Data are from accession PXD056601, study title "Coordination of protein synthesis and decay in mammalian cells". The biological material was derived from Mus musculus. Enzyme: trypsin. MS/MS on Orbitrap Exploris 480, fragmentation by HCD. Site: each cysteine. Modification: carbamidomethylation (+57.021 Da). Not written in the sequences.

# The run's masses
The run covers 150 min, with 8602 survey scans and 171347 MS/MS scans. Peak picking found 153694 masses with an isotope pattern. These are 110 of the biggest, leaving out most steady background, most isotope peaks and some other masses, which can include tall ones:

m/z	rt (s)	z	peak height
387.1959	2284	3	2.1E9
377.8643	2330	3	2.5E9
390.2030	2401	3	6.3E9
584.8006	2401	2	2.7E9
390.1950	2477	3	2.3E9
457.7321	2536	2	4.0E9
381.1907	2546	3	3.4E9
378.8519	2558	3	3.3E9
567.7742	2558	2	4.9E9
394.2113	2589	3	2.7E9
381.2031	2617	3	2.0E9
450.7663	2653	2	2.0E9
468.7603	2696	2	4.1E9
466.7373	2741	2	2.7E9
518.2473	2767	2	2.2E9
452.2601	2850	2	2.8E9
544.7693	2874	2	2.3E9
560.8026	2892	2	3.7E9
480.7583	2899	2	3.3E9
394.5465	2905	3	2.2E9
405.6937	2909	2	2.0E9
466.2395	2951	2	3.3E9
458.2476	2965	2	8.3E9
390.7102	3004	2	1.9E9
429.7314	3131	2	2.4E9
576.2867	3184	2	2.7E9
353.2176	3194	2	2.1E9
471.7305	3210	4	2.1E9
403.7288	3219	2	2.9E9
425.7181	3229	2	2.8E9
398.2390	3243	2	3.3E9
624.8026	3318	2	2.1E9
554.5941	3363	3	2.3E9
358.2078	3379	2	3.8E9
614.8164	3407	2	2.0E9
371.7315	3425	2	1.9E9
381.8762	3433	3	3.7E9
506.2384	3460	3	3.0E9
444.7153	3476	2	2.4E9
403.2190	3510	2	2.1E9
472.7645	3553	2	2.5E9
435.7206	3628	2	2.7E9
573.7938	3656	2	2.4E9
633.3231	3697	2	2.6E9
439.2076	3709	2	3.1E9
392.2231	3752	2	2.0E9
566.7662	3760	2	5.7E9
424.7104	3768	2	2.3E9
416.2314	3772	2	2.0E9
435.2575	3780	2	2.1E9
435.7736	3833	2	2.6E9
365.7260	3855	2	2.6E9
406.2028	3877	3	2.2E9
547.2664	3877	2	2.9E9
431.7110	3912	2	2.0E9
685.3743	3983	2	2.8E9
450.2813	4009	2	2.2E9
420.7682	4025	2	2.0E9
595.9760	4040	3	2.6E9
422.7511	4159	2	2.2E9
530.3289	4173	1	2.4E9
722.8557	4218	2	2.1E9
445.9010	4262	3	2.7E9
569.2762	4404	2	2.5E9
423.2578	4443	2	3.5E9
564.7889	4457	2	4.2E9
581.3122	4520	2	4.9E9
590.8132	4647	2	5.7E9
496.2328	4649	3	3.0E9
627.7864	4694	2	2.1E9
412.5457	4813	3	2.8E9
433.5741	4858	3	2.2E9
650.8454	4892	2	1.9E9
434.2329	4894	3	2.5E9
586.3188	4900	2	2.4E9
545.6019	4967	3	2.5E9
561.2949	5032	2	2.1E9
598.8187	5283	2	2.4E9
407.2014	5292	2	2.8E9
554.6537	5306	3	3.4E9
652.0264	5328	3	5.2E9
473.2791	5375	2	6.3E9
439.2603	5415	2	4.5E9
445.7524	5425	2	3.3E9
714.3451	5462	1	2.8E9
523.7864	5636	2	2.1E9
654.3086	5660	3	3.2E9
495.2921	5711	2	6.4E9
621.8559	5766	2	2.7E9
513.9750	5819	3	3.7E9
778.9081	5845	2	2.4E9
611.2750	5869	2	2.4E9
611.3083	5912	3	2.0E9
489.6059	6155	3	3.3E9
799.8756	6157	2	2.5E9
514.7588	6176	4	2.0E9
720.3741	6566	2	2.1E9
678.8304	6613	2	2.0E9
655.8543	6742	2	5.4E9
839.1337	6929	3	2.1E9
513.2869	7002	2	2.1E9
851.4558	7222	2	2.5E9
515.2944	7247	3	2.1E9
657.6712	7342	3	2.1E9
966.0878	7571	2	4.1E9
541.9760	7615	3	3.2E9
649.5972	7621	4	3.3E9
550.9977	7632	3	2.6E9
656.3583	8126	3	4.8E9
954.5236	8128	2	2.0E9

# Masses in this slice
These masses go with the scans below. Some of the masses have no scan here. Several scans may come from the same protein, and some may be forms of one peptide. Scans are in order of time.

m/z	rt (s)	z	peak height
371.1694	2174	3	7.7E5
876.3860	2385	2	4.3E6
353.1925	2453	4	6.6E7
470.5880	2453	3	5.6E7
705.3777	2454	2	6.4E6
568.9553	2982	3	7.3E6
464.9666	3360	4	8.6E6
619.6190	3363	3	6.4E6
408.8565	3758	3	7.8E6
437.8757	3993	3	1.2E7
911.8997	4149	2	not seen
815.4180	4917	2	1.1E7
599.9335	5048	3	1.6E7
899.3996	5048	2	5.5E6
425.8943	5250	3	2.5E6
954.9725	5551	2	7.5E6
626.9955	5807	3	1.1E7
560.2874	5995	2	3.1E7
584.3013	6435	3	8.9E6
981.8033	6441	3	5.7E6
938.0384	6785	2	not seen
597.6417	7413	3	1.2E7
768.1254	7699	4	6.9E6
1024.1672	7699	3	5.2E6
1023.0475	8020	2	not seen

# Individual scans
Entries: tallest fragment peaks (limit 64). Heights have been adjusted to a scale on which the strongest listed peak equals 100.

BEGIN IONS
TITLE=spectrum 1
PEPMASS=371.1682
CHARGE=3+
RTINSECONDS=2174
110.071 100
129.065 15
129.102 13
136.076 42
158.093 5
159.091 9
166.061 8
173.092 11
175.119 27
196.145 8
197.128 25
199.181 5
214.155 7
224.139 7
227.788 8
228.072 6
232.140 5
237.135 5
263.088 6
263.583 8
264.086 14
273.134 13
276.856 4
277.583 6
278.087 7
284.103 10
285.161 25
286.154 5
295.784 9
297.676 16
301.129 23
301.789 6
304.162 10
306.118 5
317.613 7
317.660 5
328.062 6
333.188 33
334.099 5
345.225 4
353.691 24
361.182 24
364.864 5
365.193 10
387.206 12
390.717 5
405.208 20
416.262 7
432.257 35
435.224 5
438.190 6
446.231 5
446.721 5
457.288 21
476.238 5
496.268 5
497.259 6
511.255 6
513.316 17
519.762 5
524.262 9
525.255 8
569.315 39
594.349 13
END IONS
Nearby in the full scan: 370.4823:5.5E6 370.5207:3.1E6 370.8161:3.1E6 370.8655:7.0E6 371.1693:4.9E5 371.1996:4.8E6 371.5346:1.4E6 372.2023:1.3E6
ID: CGEDHPAVAR
Confidence in the match: confident, 98%
Protein: HIRA-interacting protein 3 (Hirip3, Q8BLH7)
Labelled peaks: 175.119 (y1), 345.225 (y3), 416.262 (y4), 513.316 (y5), 476.238 (y9(2+)), 158.093 (y1-17), 110.071 (immonium H)

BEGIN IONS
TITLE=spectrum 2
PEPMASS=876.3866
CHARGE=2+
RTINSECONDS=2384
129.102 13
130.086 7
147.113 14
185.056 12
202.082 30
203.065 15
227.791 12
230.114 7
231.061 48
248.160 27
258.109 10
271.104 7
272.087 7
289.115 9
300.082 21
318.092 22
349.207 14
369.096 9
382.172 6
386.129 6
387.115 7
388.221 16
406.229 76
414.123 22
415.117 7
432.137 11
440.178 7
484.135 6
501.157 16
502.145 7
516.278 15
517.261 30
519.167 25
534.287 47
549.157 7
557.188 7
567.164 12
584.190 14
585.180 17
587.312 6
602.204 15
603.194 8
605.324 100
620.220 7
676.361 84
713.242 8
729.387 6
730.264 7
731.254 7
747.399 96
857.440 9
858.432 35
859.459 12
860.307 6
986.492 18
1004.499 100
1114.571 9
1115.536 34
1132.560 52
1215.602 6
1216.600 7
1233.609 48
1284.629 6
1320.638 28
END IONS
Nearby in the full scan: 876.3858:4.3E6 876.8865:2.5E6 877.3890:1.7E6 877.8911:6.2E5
ID: DDSNSTQEQAAAQGTTK
Confidence in the match: confident, 99%
Protein: HIRA-interacting protein 3 (Hirip3, Q8BLH7)
Labelled peaks: 147.113 (y1), 248.160 (y2), 349.207 (y3), 406.229 (y4), 534.287 (y5), 605.324 (y6), 676.361 (y7), 747.399 (y8), 1004.499 (y10), 1132.560 (y11), 1233.609 (y12), 1320.638 (y13), 231.061 (b2), 318.092 (b3), 432.137 (b4), 519.167 (b5), 620.220 (b6), 129.102 (y1-18), 130.086 (y1-17), 388.221 (y4-18), 516.278 (y5-18), 517.261 (y5-17), 587.312 (y6-18), 729.387 (y8-18), 857.440 (y9-18), 858.432 (y9-17), 986.492 (y10-18), 1115.536 (y11-17), 1215.602 (y12-18), 300.082 (b3-18), 414.123 (b4-18), 501.157 (b5-18), 502.145 (b5-17), 602.204 (b6-18), 603.194 (b6-17), 730.264 (b7-18), 731.254 (b7-17), 203.065 (a2), 202.082 (int(SN)), 230.114 (int(TQ)), 258.109 (int(QE)), 271.104 (int(SNS-18)), 289.115 (int(SNS)), 1216.600 (y12-18+i)

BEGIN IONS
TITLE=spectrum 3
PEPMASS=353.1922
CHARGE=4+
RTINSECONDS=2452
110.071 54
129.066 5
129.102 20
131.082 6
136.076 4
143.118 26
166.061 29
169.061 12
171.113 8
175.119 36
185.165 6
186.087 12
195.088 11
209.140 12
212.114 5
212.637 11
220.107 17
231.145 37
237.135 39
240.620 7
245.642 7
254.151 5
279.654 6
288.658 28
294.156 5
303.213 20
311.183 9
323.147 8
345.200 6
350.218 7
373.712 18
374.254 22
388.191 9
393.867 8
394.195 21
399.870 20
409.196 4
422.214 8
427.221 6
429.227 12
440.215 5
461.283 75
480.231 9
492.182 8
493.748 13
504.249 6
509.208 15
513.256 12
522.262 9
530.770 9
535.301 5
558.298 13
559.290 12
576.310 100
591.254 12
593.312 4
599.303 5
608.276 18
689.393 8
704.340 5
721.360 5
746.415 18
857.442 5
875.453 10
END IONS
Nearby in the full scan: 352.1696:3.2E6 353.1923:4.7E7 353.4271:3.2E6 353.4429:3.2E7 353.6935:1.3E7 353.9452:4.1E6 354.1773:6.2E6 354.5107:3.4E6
ID: LVHGQEGLDSAKR
Confidence in the match: confident, 99%
Protein: Tyrosine--tRNA ligase, mitochondrial (Yars2, Q8BYL4)
Labelled peaks: 175.119 (y1), 303.213 (y2), 374.254 (y3), 461.283 (y4), 231.145 (y4(2+)), 576.310 (y5), 288.658 (y5(2+)), 689.393 (y6), 345.200 (y6(2+)), 746.415 (y7), 373.712 (y7(2+)), 875.453 (y8), 530.770 (y10(2+)), 599.303 (y11(2+)), 399.870 (y11(3+)), 350.218 (b3), 535.301 (b5), 721.360 (b7), 558.298 (y5-18), 279.654 (y5-18(2+)), 857.442 (y8-18), 429.227 (y8-18(2+)), 493.748 (y9-17(2+)), 522.262 (y10-17(2+)), 704.340 (b7-17), 185.165 (a2), 143.118 (int(GL-28)), 171.113 (int(GL)), 186.087 (int(GQ)), 195.088 (int(HG)), 209.140 (int(VH-28)), 237.135 (int(VH)), 294.156 (int(VHG)), 323.147 (int(HGQ)), 422.214 (int(VHGQ)), 110.071 (immonium H)

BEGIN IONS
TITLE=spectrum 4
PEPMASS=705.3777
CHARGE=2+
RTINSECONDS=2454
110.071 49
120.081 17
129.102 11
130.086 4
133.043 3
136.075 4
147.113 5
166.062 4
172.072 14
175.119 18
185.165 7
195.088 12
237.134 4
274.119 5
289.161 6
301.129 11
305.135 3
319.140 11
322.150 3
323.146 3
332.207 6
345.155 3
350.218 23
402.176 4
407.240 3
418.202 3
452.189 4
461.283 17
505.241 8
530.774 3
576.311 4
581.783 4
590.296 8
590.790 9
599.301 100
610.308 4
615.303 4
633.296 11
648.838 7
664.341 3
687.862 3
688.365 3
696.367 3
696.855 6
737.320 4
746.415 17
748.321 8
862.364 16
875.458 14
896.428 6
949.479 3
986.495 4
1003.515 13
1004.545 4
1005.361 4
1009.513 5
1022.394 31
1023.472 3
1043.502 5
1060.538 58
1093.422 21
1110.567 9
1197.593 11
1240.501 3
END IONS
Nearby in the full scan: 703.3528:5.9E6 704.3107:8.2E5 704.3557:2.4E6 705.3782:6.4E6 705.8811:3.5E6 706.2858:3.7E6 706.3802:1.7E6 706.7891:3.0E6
The same neutral mass as scan 3, in a different charge state and at about the same time. Shared peaks include that scan's b3, y1, y4, y5, y7, y8, y10(2+) and y11(2+).
ID: LVHGQEGLDSAKR
Confidence in the match: confident, 99%
Protein: Tyrosine--tRNA ligase, mitochondrial (Yars2, Q8BYL4)
Labelled peaks: 175.119 (y1), 461.283 (y4), 576.311 (y5), 746.415 (y7), 875.458 (y8), 1003.515 (y9), 1060.538 (y10), 530.774 (y10(2+)), 1197.593 (y11), 599.301 (y11(2+)), 648.838 (y12(2+)), 350.218 (b3), 407.240 (b4), 664.341 (b6), 949.479 (b9), 986.495 (y9-17), 1043.502 (y10-17), 590.296 (y11-18(2+)), 590.790 (y11-17(2+)), 332.207 (b3-18), 185.165 (a2), 696.367 (precursor-18(2+)), 195.088 (int(HG)), 237.134 (int(VH)), 323.146 (int(HGQ)), 452.189 (int(HGQE)), 110.071 (immonium H)
Likely also present: GNFACNDQSENR, charge 2, m/z 706.29; its peaks: 172.072 (b2), 289.161 (y2), 319.140 (b3), 418.202 (y3), 633.296 (y5), 748.321 (y6), 862.364 (y7), 1022.394 (y8), 1240.501 (y10)

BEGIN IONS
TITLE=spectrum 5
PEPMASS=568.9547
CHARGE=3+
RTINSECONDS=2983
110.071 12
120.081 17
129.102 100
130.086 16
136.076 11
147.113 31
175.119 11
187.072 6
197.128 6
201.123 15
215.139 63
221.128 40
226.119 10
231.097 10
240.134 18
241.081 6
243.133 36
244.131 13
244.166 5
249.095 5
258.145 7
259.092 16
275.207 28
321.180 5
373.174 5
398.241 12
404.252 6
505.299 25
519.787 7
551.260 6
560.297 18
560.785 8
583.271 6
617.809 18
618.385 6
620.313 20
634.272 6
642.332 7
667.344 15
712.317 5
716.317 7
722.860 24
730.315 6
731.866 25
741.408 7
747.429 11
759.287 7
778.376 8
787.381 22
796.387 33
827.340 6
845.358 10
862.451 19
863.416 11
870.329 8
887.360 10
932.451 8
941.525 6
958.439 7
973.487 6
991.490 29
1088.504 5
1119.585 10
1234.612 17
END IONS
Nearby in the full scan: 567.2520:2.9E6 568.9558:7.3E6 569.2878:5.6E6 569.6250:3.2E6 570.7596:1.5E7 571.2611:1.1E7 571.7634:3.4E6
ID: IEEVDKEDEITEKK
Confidence in the match: confident, 99%
Protein: Nucleolar protein 58 (Nop58, Q6DFW4)
Labelled peaks: 147.113 (y1), 275.207 (y2), 404.252 (y3), 505.299 (y4), 618.385 (y5), 747.429 (y6), 862.451 (y7), 991.490 (y8), 1119.585 (y9), 560.297 (y9(2+)), 1234.612 (y10), 617.809 (y10(2+)), 667.344 (y11(2+)), 731.866 (y12(2+)), 796.387 (y13(2+)), 243.133 (b2), 958.439 (b8), 129.102 (y1-18), 130.086 (y1-17), 973.487 (y8-18), 722.860 (y12-18(2+)), 787.381 (y13-18(2+)), 215.139 (a2), 231.097 (int(TE)), 240.134 (int(KE-18)), 241.081 (int(EE-18)), 244.131 (int(DK)), 258.145 (int(KE)), 259.092 (int(EE)), 373.174 (int(DKE))

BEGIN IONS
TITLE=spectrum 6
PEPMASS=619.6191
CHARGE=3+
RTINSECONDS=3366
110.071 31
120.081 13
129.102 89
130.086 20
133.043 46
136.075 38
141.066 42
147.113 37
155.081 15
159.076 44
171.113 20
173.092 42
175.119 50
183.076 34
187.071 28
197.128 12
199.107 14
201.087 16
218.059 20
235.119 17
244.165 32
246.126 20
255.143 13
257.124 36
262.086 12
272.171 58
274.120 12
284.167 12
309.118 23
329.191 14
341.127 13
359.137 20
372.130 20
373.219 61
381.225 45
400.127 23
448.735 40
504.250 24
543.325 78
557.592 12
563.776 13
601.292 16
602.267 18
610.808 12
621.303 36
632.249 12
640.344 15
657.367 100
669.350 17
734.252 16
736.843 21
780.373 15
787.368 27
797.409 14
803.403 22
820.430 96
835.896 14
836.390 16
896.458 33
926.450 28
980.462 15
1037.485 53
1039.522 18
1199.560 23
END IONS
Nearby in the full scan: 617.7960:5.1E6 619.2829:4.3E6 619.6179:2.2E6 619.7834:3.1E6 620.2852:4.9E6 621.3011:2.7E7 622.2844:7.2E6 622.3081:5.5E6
ID: GEPTCLCIEQCKPHK
Confidence in the match: confident, 99%
Protein: Follistatin-related protein 1 (Fstl1, Q62356)
Labelled peaks: 147.113 (y1), 381.225 (y3), 669.350 (y5), 797.409 (y6), 926.450 (y7), 1199.560 (y9), 736.843 (y11(2+)), 787.368 (y12(2+)), 835.896 (y13(2+)), 187.071 (b2), 129.102 (y1-18), 130.086 (y1-17), 780.373 (y6-17), 159.076 (a2), 341.127 (int(PTC-18)), 359.137 (int(PTC)), 632.249 (int(PTCLC)), 110.071 (immonium H), 133.043 (immonium C(cam)), 836.390 (y13(2+)+i)

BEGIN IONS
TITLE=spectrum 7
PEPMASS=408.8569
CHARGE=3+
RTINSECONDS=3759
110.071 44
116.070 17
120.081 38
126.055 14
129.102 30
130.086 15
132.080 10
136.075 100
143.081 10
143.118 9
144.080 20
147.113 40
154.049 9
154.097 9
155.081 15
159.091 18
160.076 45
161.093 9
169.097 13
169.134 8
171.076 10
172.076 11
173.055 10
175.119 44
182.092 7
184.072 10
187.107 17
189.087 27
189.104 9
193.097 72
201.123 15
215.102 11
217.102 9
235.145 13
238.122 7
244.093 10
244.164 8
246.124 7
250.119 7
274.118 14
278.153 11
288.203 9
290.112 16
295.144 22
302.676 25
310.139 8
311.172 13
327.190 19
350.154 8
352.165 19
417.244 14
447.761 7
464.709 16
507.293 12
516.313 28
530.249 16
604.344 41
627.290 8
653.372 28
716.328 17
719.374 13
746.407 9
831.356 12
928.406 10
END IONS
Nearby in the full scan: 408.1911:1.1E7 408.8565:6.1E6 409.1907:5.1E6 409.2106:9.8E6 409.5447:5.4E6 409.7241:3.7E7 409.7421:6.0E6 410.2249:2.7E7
ID: QAPPDWSHMR
Confidence in the match: confident, 99%
Protein: HIRA-interacting protein 3 (Hirip3, Q8BLH7)
Labelled peaks: 175.119 (y1), 530.249 (y4), 716.328 (y5), 831.356 (y6), 928.406 (y7), 464.709 (y7(2+)), 310.139 (y7(3+)), 350.154 (y5-17(2+)), 182.092 (b2-18), 110.071 (immonium H), 159.091 (immonium W)

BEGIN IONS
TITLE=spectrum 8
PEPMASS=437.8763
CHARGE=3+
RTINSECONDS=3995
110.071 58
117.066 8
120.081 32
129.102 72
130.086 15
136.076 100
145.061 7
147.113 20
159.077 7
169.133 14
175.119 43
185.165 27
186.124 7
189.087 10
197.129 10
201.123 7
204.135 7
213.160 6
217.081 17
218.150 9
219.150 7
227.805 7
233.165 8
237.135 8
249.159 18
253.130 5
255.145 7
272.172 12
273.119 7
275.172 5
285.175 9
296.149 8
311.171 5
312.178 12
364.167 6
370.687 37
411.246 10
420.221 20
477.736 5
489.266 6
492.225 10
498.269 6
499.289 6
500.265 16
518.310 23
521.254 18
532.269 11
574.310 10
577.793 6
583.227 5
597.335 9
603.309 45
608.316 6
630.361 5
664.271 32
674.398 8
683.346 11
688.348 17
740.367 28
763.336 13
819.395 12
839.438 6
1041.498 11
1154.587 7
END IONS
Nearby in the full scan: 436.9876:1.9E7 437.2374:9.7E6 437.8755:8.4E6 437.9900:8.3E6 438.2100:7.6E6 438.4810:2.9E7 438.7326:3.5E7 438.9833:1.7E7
ID: YLSEMNYVHR
Confidence in the match: confident, 99%
Protein: Ephrin type-B receptor 3 (Ephb3, P54754) (or a close relative)
Labelled peaks: 175.119 (y1), 312.178 (y2), 411.246 (y3), 574.310 (y4), 688.348 (y5), 819.395 (y6), 249.159 (a2), 110.071 (immonium H), 136.076 (immonium Y)

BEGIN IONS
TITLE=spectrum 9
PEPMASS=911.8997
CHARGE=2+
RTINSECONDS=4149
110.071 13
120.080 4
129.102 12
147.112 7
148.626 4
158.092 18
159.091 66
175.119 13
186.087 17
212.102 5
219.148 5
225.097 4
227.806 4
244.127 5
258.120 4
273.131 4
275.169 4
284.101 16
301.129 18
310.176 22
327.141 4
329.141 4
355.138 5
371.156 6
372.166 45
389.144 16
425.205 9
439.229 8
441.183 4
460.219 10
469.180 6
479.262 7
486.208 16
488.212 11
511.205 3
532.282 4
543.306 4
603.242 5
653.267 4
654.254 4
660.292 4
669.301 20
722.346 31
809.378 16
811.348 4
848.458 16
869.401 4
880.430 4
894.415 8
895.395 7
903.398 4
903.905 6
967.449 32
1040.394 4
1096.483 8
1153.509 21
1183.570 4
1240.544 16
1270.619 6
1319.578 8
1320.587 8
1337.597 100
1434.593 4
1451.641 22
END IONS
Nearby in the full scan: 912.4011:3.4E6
ID: NAWNPSGEGTSPGETYR
Confidence in the match: confident, 99%
Protein: HIRA-interacting protein 3 (Hirip3, Q8BLH7)
Labelled peaks: 175.119 (y1), 439.229 (y3), 722.346 (y6), 809.378 (y7), 967.449 (y9), 1096.483 (y10), 1153.509 (y11), 1240.544 (y12), 1337.597 (y13), 669.301 (y13(2+)), 1451.641 (y14), 186.087 (b2), 372.166 (b3), 486.208 (b4), 1319.578 (y13-18), 660.292 (y13-18(2+)), 355.138 (b3-17), 469.180 (b4-17), 653.267 (b6-17), 158.092 (a2), 212.102 (int(NP)), 301.129 (int(WN)), 371.156 (int(PSGE)), 159.091 (immonium W), 1320.587 (y13-18+i)

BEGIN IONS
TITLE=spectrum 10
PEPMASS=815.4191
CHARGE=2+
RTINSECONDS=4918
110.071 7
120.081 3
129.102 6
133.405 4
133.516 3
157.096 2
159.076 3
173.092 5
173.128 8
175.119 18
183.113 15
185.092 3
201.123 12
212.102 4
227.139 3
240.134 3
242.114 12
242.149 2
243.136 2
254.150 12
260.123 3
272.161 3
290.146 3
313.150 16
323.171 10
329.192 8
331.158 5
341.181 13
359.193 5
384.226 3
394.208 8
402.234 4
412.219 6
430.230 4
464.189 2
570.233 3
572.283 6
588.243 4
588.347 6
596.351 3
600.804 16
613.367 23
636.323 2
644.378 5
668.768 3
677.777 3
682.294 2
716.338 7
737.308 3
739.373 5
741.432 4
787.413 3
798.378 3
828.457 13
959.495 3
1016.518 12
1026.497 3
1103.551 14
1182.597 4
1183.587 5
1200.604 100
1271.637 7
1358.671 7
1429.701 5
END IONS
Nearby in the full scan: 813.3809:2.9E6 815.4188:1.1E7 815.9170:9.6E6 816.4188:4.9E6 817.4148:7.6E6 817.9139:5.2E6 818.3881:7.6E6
ID: VTASAPSGMSQPLLDR
Confidence in the match: confident, 99%
Protein: Ephrin type-B receptor 3 (Ephb3, P54754)
Labelled peaks: 175.119 (y1), 290.146 (y2), 613.367 (y5), 828.457 (y7), 959.495 (y8), 1016.518 (y9), 1103.551 (y10), 1200.604 (y11), 600.804 (y11(2+)), 1271.637 (y12), 636.323 (y12(2+)), 1358.671 (y13), 1429.701 (y14), 201.123 (b2), 272.161 (b3), 359.193 (b4), 430.230 (b5), 1182.597 (y11-18), 1183.587 (y11-17), 183.113 (b2-18), 254.150 (b3-18), 341.181 (b4-18), 412.219 (b5-18), 173.128 (a2), 402.234 (a5), 157.096 (int(PS-28)), 159.076 (int(AS)), 173.092 (int(TA)), 185.092 (int(PS)), 242.114 (int(PSG)), 260.123 (int(TAS)), 313.150 (int(SQP)), 331.158 (int(TASA)), 588.243 (int(PSGMSQ))

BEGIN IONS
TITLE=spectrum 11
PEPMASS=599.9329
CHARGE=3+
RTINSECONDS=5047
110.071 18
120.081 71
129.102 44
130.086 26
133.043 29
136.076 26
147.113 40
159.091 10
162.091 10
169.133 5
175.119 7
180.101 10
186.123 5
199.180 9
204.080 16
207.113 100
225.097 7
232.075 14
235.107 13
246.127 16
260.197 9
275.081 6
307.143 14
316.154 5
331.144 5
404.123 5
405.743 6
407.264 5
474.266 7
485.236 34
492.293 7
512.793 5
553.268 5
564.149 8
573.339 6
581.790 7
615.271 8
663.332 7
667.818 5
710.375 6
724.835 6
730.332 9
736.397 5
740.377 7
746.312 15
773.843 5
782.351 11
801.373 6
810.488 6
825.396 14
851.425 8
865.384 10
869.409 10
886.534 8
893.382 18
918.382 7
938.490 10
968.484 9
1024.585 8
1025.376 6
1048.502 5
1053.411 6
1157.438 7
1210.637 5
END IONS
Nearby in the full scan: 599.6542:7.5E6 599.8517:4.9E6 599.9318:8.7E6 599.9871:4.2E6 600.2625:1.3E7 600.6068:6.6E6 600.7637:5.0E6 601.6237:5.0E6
ID: SFDNGDSHLDSSEFLK
Confidence in the match: confident, 99%
Protein: Follistatin-related protein 1 (Fstl1, Q62356)
Labelled peaks: 147.113 (y1), 260.197 (y2), 407.264 (y3), 710.375 (y6), 825.396 (y7), 938.490 (y8), 581.790 (y10(2+)), 667.818 (y12(2+)), 724.835 (y13(2+)), 782.351 (y14(2+)), 235.107 (b2), 129.102 (y1-18), 130.086 (y1-17), 773.843 (y14-17(2+)), 1157.438 (b11-18), 207.113 (a2), 225.097 (int(SH)), 110.071 (immonium H), 120.081 (immonium F)

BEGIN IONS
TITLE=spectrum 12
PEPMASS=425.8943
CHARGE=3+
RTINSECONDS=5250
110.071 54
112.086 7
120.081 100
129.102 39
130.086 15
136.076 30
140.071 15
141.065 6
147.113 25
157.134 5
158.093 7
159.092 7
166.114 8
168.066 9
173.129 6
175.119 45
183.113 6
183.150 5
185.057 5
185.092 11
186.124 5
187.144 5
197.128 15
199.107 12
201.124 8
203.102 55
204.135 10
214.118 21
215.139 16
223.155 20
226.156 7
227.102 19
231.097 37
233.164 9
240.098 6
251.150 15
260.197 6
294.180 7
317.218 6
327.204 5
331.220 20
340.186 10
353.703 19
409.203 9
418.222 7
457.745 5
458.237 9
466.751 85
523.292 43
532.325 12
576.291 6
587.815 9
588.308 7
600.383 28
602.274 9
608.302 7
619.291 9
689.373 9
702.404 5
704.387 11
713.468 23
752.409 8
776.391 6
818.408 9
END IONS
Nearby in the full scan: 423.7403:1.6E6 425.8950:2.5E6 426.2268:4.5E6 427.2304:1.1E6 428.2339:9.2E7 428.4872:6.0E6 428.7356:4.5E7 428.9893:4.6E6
ID: TELPELFDRR
Confidence in the match: confident, 99%
Protein: Tyrosine--tRNA ligase, mitochondrial (Yars2, Q8BYL4)
Labelled peaks: 175.119 (y1), 331.220 (y2), 166.114 (y2(2+)), 353.703 (y5(2+)), 418.222 (y6(2+)), 466.751 (y7(2+)), 523.292 (y8(2+)), 587.815 (y9(2+)), 231.097 (b2), 158.093 (y1-17), 576.291 (y4-17), 689.373 (y5-17), 818.408 (y6-17), 457.745 (y7-18(2+)), 458.237 (y7-17(2+)), 203.102 (a2), 199.107 (int(PE-28)), 227.102 (int(PE)), 340.186 (int(ELP)), 112.086 (immonium R-17), 120.081 (immonium F)

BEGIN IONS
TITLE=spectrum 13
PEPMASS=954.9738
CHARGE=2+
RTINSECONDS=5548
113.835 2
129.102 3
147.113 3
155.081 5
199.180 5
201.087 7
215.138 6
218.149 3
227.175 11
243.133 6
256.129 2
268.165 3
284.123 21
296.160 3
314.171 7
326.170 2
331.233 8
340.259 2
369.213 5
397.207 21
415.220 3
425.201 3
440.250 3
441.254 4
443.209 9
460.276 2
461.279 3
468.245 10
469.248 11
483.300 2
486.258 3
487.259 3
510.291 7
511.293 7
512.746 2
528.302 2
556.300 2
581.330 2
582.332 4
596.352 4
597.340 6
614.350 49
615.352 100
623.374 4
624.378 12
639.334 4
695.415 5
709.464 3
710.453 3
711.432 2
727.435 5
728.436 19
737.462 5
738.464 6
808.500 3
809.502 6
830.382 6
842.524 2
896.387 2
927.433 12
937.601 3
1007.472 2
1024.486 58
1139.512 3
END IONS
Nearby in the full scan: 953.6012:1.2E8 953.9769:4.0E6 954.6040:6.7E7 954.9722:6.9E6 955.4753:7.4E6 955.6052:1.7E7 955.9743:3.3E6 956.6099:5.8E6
ID: ELAEITLDPPPNCSAGPK
Confidence in the match: confident, 99%
Protein: Ubiquitin-conjugating enzyme E2 E2 (Ube2e2, Q91W82) (or a close relative)
Labelled peaks: 147.113 (y1), 830.382 (y8), 927.433 (y9), 1024.486 (y10), 512.746 (y10(2+)), 1139.512 (y11), 243.133 (b2), 314.171 (b3), 443.209 (b4), 556.300 (b5), 129.102 (y1-18), 296.160 (b3-18), 425.201 (b4-18), 639.334 (b6-18), 215.138 (a2), 415.220 (a4), 528.302 (a5), 326.170 (int(LDP))

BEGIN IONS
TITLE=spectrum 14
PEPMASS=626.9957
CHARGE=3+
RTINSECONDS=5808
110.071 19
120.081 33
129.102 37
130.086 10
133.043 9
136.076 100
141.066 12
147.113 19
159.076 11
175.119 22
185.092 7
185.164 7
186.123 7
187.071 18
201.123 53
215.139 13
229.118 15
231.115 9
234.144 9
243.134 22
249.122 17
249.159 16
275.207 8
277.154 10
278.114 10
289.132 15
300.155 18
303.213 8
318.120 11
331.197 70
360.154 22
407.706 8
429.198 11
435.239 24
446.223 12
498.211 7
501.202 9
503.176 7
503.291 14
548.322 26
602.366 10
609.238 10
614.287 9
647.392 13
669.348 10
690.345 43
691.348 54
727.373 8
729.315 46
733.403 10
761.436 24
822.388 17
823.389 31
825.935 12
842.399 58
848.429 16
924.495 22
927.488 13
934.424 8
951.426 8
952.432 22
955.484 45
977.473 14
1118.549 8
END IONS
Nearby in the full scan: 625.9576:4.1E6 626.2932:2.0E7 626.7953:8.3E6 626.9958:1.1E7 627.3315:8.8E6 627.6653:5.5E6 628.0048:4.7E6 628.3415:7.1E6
ID: DLGGRDDLLYNVICKK
Confidence in the match: confident, 99%
Protein: Ephrin type-B receptor 3 (Ephb3, P54754)
Labelled peaks: 147.113 (y1), 275.207 (y2), 435.239 (y3), 548.322 (y4), 647.392 (y5), 761.436 (y6), 924.495 (y7), 825.935 (y14(2+)), 229.118 (b2), 614.287 (b6), 729.315 (b7), 842.399 (b8), 955.484 (b9), 1118.549 (b10), 129.102 (y1-18), 130.086 (y1-17), 201.123 (a2), 927.488 (a9), 133.043 (immonium C(cam)), 136.076 (immonium Y)

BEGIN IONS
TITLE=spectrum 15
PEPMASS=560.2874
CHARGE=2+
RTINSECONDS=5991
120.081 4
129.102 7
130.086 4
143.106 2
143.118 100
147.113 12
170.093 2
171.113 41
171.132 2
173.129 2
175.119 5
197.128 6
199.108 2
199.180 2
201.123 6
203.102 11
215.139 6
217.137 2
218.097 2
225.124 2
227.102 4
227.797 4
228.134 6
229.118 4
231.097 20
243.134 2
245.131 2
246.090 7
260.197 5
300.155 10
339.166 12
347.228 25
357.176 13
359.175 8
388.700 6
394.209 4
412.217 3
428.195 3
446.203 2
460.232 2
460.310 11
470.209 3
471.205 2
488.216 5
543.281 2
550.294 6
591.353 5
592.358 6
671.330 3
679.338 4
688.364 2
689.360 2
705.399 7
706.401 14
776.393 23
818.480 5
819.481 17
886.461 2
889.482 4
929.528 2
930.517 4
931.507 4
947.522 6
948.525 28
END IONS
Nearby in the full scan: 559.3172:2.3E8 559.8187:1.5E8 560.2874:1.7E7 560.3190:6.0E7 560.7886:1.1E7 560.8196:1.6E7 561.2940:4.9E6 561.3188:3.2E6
Against scan 12, this peptide measures about 156.10 Da lighter. The peaks in common include that scan's b2 and y1. Shifted by that mass, divided by the ion's charge: scan 12's y7(2+) to 388.700 (y6(2+) here).
ID: TELPELFDR
Confidence in the match: confident, 99%
Protein: Tyrosine--tRNA ligase, mitochondrial (Yars2, Q8BYL4)
Labelled peaks: 175.119 (y1), 550.294 (y4), 679.338 (y5), 776.393 (y6), 388.700 (y6(2+)), 889.482 (y7), 231.097 (b2), 203.102 (a2), 120.081 (immonium F)
Likely also present: AVELNMISLK, charge 2, m/z 559.32; its peaks: 147.113 (y1), 171.113 (b2), 260.197 (y2), 300.155 (b3), 347.228 (y3), 460.310 (y4), 591.353 (y5), 705.399 (y6), 818.480 (y7), 947.522 (y8)

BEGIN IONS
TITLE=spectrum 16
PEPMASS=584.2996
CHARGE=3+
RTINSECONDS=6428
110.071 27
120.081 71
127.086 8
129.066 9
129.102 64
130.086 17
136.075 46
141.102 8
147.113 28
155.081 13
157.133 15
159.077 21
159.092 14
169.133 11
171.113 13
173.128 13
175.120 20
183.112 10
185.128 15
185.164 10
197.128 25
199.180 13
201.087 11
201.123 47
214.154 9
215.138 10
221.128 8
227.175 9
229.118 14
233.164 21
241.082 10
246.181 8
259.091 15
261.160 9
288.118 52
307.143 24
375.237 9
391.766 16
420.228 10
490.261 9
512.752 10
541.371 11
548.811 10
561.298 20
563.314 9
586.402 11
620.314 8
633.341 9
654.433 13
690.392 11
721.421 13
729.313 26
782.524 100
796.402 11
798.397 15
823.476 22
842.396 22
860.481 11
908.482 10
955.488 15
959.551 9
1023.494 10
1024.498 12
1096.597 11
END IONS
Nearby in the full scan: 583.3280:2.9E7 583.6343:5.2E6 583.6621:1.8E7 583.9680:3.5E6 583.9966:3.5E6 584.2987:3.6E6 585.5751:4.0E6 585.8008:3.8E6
Compared with scan 14, this peptide measures about 128.09 Da lighter. The peaks in common include that scan's b2, b7, b8, b9 and y1. Shifted by that mass: that scan's y3 to 307.143 (y2 here), y4 to 420.228 (y3 here), y6 to 633.341 (y5 here), y7 to 796.402 (y6 here).
ID: DLGGRDDLLYNVICK
Confidence in the match: confident, 99%
Protein: Ephrin type-B receptor 3 (Ephb3, P54754)
Labelled peaks: 147.113 (y1), 307.143 (y2), 420.228 (y3), 633.341 (y5), 796.402 (y6), 229.118 (b2), 729.313 (b7), 842.396 (b8), 955.488 (b9), 129.102 (y1-18), 130.086 (y1-17), 201.123 (a2), 136.075 (immonium Y)

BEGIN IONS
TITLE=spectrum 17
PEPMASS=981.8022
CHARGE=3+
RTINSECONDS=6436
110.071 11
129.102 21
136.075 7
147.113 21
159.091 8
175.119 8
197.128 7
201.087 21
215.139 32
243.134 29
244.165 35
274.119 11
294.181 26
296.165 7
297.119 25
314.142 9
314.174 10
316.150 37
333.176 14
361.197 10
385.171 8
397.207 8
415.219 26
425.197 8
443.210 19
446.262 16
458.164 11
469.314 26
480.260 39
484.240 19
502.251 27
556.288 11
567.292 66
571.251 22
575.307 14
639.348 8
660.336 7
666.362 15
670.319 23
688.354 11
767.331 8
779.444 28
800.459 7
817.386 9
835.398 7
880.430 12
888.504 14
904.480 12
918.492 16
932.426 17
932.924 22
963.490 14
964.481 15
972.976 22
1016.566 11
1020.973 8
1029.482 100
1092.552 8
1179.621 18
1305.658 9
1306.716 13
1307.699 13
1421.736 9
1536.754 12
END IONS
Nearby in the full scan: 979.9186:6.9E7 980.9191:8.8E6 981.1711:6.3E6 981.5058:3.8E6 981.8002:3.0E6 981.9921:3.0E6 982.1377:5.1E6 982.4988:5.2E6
ID: ELAEITLDPPPNCSAGPKGDNIYEWR selected as M+1
Confidence in the match: fairly confident, 90%
Protein: Ubiquitin-conjugating enzyme E2 E2 (Ube2e2, Q91W82) (or a close relative)
Labelled peaks: 175.119 (y1), 361.197 (y2), 880.430 (y6), 932.426 (y16(2+)), 1029.482 (y18(2+)), 243.134 (b2), 314.174 (b3), 443.210 (b4), 1020.973 (y18-17(2+)), 215.139 (a2), 415.219 (a4), 136.075 (immonium Y), 159.091 (immonium W), 932.924 (y16(2+)+i)

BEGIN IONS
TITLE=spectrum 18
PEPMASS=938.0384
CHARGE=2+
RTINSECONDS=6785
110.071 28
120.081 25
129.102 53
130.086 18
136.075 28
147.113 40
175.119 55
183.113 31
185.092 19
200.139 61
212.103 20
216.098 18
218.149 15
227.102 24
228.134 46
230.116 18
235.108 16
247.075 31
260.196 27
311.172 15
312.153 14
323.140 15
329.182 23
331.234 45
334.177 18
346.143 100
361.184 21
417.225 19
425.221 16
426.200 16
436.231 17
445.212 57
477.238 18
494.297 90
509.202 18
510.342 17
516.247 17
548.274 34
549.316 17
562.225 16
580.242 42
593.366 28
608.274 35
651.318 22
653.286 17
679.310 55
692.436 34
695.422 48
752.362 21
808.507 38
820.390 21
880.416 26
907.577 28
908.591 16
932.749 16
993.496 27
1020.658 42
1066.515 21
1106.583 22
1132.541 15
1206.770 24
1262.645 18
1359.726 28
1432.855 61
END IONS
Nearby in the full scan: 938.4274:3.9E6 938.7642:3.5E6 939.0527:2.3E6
ID: QVTNPESVLVIGQHILK
Confidence in the match: confident, 99%
Protein: Tyrosine--tRNA ligase, mitochondrial (Yars2, Q8BYL4)
Labelled peaks: 147.113 (y1), 260.196 (y2), 510.342 (y4), 695.422 (y6), 808.507 (y7), 907.577 (y8), 1020.658 (y9), 1206.770 (y11), 1432.855 (y13), 228.134 (b2), 329.182 (b3), 129.102 (y1-18), 130.086 (y1-17), 311.172 (b3-18), 312.153 (b3-17), 425.221 (b4-18), 426.200 (b4-17), 651.318 (b6-18), 200.139 (a2), 436.231 (int(IGQH)), 110.071 (immonium H)

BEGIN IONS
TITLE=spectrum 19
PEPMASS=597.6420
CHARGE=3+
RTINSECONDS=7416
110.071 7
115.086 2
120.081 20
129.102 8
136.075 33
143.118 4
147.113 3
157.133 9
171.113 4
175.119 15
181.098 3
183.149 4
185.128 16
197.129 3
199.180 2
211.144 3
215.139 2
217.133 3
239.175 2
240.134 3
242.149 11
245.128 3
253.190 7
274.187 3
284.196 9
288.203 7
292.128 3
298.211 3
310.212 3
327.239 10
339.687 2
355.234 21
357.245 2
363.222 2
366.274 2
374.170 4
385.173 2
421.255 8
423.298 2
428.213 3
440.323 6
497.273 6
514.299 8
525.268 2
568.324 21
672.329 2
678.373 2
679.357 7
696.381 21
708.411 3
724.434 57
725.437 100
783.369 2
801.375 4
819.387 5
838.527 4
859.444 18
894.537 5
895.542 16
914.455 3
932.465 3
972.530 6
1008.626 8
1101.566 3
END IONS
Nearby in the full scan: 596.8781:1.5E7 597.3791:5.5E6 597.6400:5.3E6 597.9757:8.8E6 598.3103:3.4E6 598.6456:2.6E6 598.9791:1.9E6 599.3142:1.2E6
ID: EKTSPFELYQFFVR
Confidence in the match: confident, 99%
Protein: Tyrosine--tRNA ligase, mitochondrial (Yars2, Q8BYL4)
Labelled peaks: 175.119 (y1), 274.187 (y2), 421.255 (y3), 568.324 (y4), 696.381 (y5), 859.444 (y6), 972.530 (y7), 1101.566 (y8), 819.387 (b7), 932.465 (b8), 679.357 (y5-17), 240.134 (b2-18), 428.213 (b4-18), 525.268 (b5-18), 672.329 (b6-18), 801.375 (b7-18), 914.455 (b8-18), 374.170 (int(PFE)), 120.081 (immonium F), 136.075 (immonium Y)
Likely also present: LALGIPLPELR, charge 2, m/z 596.38; its peaks: 185.128 (b2), 288.203 (y2), 298.211 (b3), 355.234 (b4), 514.299 (y4), 724.434 (y6), 894.537 (y8)

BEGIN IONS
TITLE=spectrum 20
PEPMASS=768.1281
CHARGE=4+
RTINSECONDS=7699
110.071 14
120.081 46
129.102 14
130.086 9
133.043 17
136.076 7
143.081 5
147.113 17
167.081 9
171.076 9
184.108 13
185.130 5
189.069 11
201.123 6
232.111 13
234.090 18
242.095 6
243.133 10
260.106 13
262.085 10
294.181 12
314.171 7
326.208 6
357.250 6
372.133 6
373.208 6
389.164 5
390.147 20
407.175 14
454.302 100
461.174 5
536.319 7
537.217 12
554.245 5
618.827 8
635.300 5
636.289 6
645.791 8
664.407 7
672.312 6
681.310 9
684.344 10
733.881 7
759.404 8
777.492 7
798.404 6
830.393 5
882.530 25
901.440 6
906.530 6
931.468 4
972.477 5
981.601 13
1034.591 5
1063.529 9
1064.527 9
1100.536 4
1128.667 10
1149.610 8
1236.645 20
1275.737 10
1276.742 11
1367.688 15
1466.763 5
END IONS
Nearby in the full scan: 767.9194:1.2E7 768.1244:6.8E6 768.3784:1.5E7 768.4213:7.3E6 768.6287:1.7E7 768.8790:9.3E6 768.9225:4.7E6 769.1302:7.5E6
ID: CTQALYHSSIEALEVMSDQELKELFK
Confidence in the match: confident, 99%
Protein: Tyrosine--tRNA ligase, mitochondrial (Yars2, Q8BYL4)
Labelled peaks: 147.113 (y1), 294.181 (y2), 664.407 (y5), 777.492 (y6), 906.530 (y7), 1034.591 (y8), 1149.610 (y9), 1236.645 (y10), 618.827 (y10(2+)), 1367.688 (y11), 684.344 (y11(2+)), 1466.763 (y12), 733.881 (y12(2+)), 798.404 (y13(2+)), 262.085 (b2), 390.147 (b3), 645.791 (b11(2+)), 681.310 (b12(2+)), 129.102 (y1-18), 130.086 (y1-17), 372.133 (b3-18), 672.312 (b12-18(2+)), 133.043 (a1), 234.090 (a2), 185.130 (int(AL)), 201.123 (int(SI)), 243.133 (int(IE)), 314.171 (int(IEA)), 110.071 (immonium H), 120.081 (immonium F), 136.076 (immonium Y)
Likely also present: QMFFVISLDPPIK, charge 2, m/z 767.92; its peaks: 260.106 (b2), 357.250 (y3), 407.175 (b3), 454.302 (y4), 554.245 (b4), 882.530 (y8), 981.601 (y9), 1128.667 (y10), 1275.737 (y11)

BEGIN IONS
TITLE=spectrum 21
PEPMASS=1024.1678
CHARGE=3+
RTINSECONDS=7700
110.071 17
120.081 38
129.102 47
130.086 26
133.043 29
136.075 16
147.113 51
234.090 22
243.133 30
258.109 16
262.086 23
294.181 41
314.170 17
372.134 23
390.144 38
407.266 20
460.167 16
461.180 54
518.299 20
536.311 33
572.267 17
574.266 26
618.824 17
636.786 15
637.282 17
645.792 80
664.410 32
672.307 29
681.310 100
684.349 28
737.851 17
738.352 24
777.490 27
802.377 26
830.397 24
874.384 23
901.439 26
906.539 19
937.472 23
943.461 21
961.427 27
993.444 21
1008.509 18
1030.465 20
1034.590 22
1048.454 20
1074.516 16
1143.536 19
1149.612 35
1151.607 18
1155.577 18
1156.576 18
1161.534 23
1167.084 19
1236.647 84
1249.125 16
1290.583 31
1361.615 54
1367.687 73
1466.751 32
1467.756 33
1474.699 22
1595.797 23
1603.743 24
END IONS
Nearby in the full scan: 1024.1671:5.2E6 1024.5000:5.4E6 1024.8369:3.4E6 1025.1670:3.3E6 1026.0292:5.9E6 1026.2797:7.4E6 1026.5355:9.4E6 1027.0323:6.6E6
ID: CTQALYHSSIEALEVMSDQELKELFK selected as M+1
Confidence in the match: confident, 99%
Protein: Tyrosine--tRNA ligase, mitochondrial (Yars2, Q8BYL4)
Labelled peaks: 147.113 (y1), 294.181 (y2), 407.266 (y3), 536.311 (y4), 664.410 (y5), 777.490 (y6), 906.539 (y7), 1034.590 (y8), 1149.612 (y9), 1236.647 (y10), 618.824 (y10(2+)), 1367.687 (y11), 684.349 (y11(2+)), 1466.751 (y12), 1595.797 (y13), 1167.084 (y20(2+)), 262.086 (b2), 390.144 (b3), 461.180 (b4), 574.266 (b5), 874.384 (b7), 961.427 (b8), 1048.454 (b9), 1161.534 (b10), 1290.583 (b11), 645.792 (b11(2+)), 1361.615 (b12), 681.310 (b12(2+)), 1474.699 (b13), 737.851 (b13(2+)), 1603.743 (b14), 802.377 (b14(2+)), 129.102 (y1-18), 130.086 (y1-17), 518.299 (y4-18), 372.134 (b3-18), 1143.536 (b10-18), 572.267 (b10-18(2+)), 636.786 (b11-18(2+)), 637.282 (b11-17(2+)), 672.307 (b12-18(2+)), 133.043 (a1), 234.090 (a2), 243.133 (int(IE)), 258.109 (int(QE)), 314.170 (int(IEA)), 460.167 (int(SDQE)), 110.071 (immonium H), 120.081 (immonium F), 136.075 (immonium Y), 738.352 (b13(2+)+i), 1467.756 (y12+i)

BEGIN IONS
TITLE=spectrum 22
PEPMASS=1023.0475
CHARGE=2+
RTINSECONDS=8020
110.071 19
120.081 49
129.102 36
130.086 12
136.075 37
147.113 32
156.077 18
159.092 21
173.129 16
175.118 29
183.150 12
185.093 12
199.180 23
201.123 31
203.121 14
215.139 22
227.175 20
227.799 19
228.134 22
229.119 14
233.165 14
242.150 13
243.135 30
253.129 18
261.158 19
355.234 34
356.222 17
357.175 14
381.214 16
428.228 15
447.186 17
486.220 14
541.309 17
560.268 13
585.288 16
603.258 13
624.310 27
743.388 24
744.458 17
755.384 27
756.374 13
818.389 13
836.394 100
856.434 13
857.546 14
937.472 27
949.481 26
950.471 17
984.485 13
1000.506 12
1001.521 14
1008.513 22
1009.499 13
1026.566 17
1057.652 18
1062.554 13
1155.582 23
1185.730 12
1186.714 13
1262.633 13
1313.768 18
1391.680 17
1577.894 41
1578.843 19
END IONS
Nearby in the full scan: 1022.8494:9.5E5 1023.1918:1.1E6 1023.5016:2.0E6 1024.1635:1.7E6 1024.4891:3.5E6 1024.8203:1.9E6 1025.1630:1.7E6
ID: LIQWLEAEIIPDGWFSK
Confidence in the match: fairly confident, 90%
Protein: Follistatin-related protein 1 (Fstl1, Q62356)
Labelled peaks: 147.113 (y1), 381.214 (y3), 624.310 (y5), 836.394 (y7), 949.481 (y8), 1062.554 (y9), 1262.633 (y11), 1391.680 (y12), 227.175 (b2), 355.234 (b3), 541.309 (b4), 129.102 (y1-18), 130.086 (y1-17), 818.389 (y7-18), 199.180 (a2), 428.228 (int(IQW)), 603.258 (int(PDGWF)), 120.081 (immonium F), 159.092 (immonium W)
Likely also present: DLQEVIELTKDLLSTQPSETLASSDSFASTQPTHSWK, charge 4, m/z 1023.26; its peaks: 229.119 (b2), 357.175 (b3), 486.220 (b4), 585.288 (b5), 755.384 (y6), 984.485 (y8)

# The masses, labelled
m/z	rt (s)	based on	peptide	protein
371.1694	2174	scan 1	CGEDHPAVAR	Hirip3
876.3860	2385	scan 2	DDSNSTQEQAAAQGTTK	Hirip3
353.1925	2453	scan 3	LVHGQEGLDSAKR	Yars2
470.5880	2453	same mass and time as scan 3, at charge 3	LVHGQEGLDSAKR	Yars2
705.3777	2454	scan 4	LVHGQEGLDSAKR	Yars2
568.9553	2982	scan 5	IEEVDKEDEITEKK	Nop58
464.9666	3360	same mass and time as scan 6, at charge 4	GEPTCLCIEQCKPHK	Fstl1
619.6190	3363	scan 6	GEPTCLCIEQCKPHK	Fstl1
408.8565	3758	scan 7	QAPPDWSHMR	Hirip3
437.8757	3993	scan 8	YLSEMNYVHR	Ephb3 (or a close relative)
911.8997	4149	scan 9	NAWNPSGEGTSPGETYR	Hirip3
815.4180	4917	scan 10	VTASAPSGMSQPLLDR	Ephb3
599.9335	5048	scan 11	SFDNGDSHLDSSEFLK	Fstl1
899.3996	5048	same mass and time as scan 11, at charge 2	SFDNGDSHLDSSEFLK	Fstl1
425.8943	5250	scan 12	TELPELFDRR	Yars2
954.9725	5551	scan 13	ELAEITLDPPPNCSAGPK	Ube2e2 (or a close relative)
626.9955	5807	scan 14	DLGGRDDLLYNVICKK	Ephb3
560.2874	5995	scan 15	TELPELFDR	Yars2
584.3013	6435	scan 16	DLGGRDDLLYNVICK	Ephb3
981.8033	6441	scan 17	ELAEITLDPPPNCSAGPKGDNIYEWR selected as M+1	Ube2e2 (or a close relative)
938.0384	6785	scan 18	QVTNPESVLVIGQHILK	Yars2
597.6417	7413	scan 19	EKTSPFELYQFFVR	Yars2
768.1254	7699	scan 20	CTQALYHSSIEALEVMSDQELKELFK	Yars2
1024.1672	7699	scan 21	CTQALYHSSIEALEVMSDQELKELFK selected as M+1	Yars2
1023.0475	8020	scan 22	LIQWLEAEIIPDGWFSK	Fstl1

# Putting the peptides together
- Scans 1, 2, 7 and 9: 4 peptides of HIRA-interacting protein 3 (Hirip3, Q8BLH7). These scans cover residues 362-378, 464-473, 554-570 and 582-591 of its 601 residues.
- Scans 3, 4, 12, 15, 18, 19, 20 and 21: 6 peptides of Tyrosine--tRNA ligase, mitochondrial (Yars2, Q8BYL4). These scans cover residues 53-62, 290-303, 351-389 and 435-451 of its 472 residues.
- Scans 6, 11 and 22: 3 peptides of Follistatin-related protein 1 (Fstl1, Q62356). These scans cover residues 46-60, 123-139 and 153-168 of its 306 residues.
- Scans 8, 10, 14 and 16: 4 peptides of Ephrin type-B receptor 3 (Ephb3, P54754). These scans cover residues 356-371, 743-752 and 899-914 of its 993 residues. 1 of the peptides could also come from a close relative.
- Scans 13 and 17: 2 peptides of Ubiquitin-conjugating enzyme E2 E2 (Ube2e2, Q91W82). These scans cover residues 63-88 of its 201 residues. Each could also come from a close relative.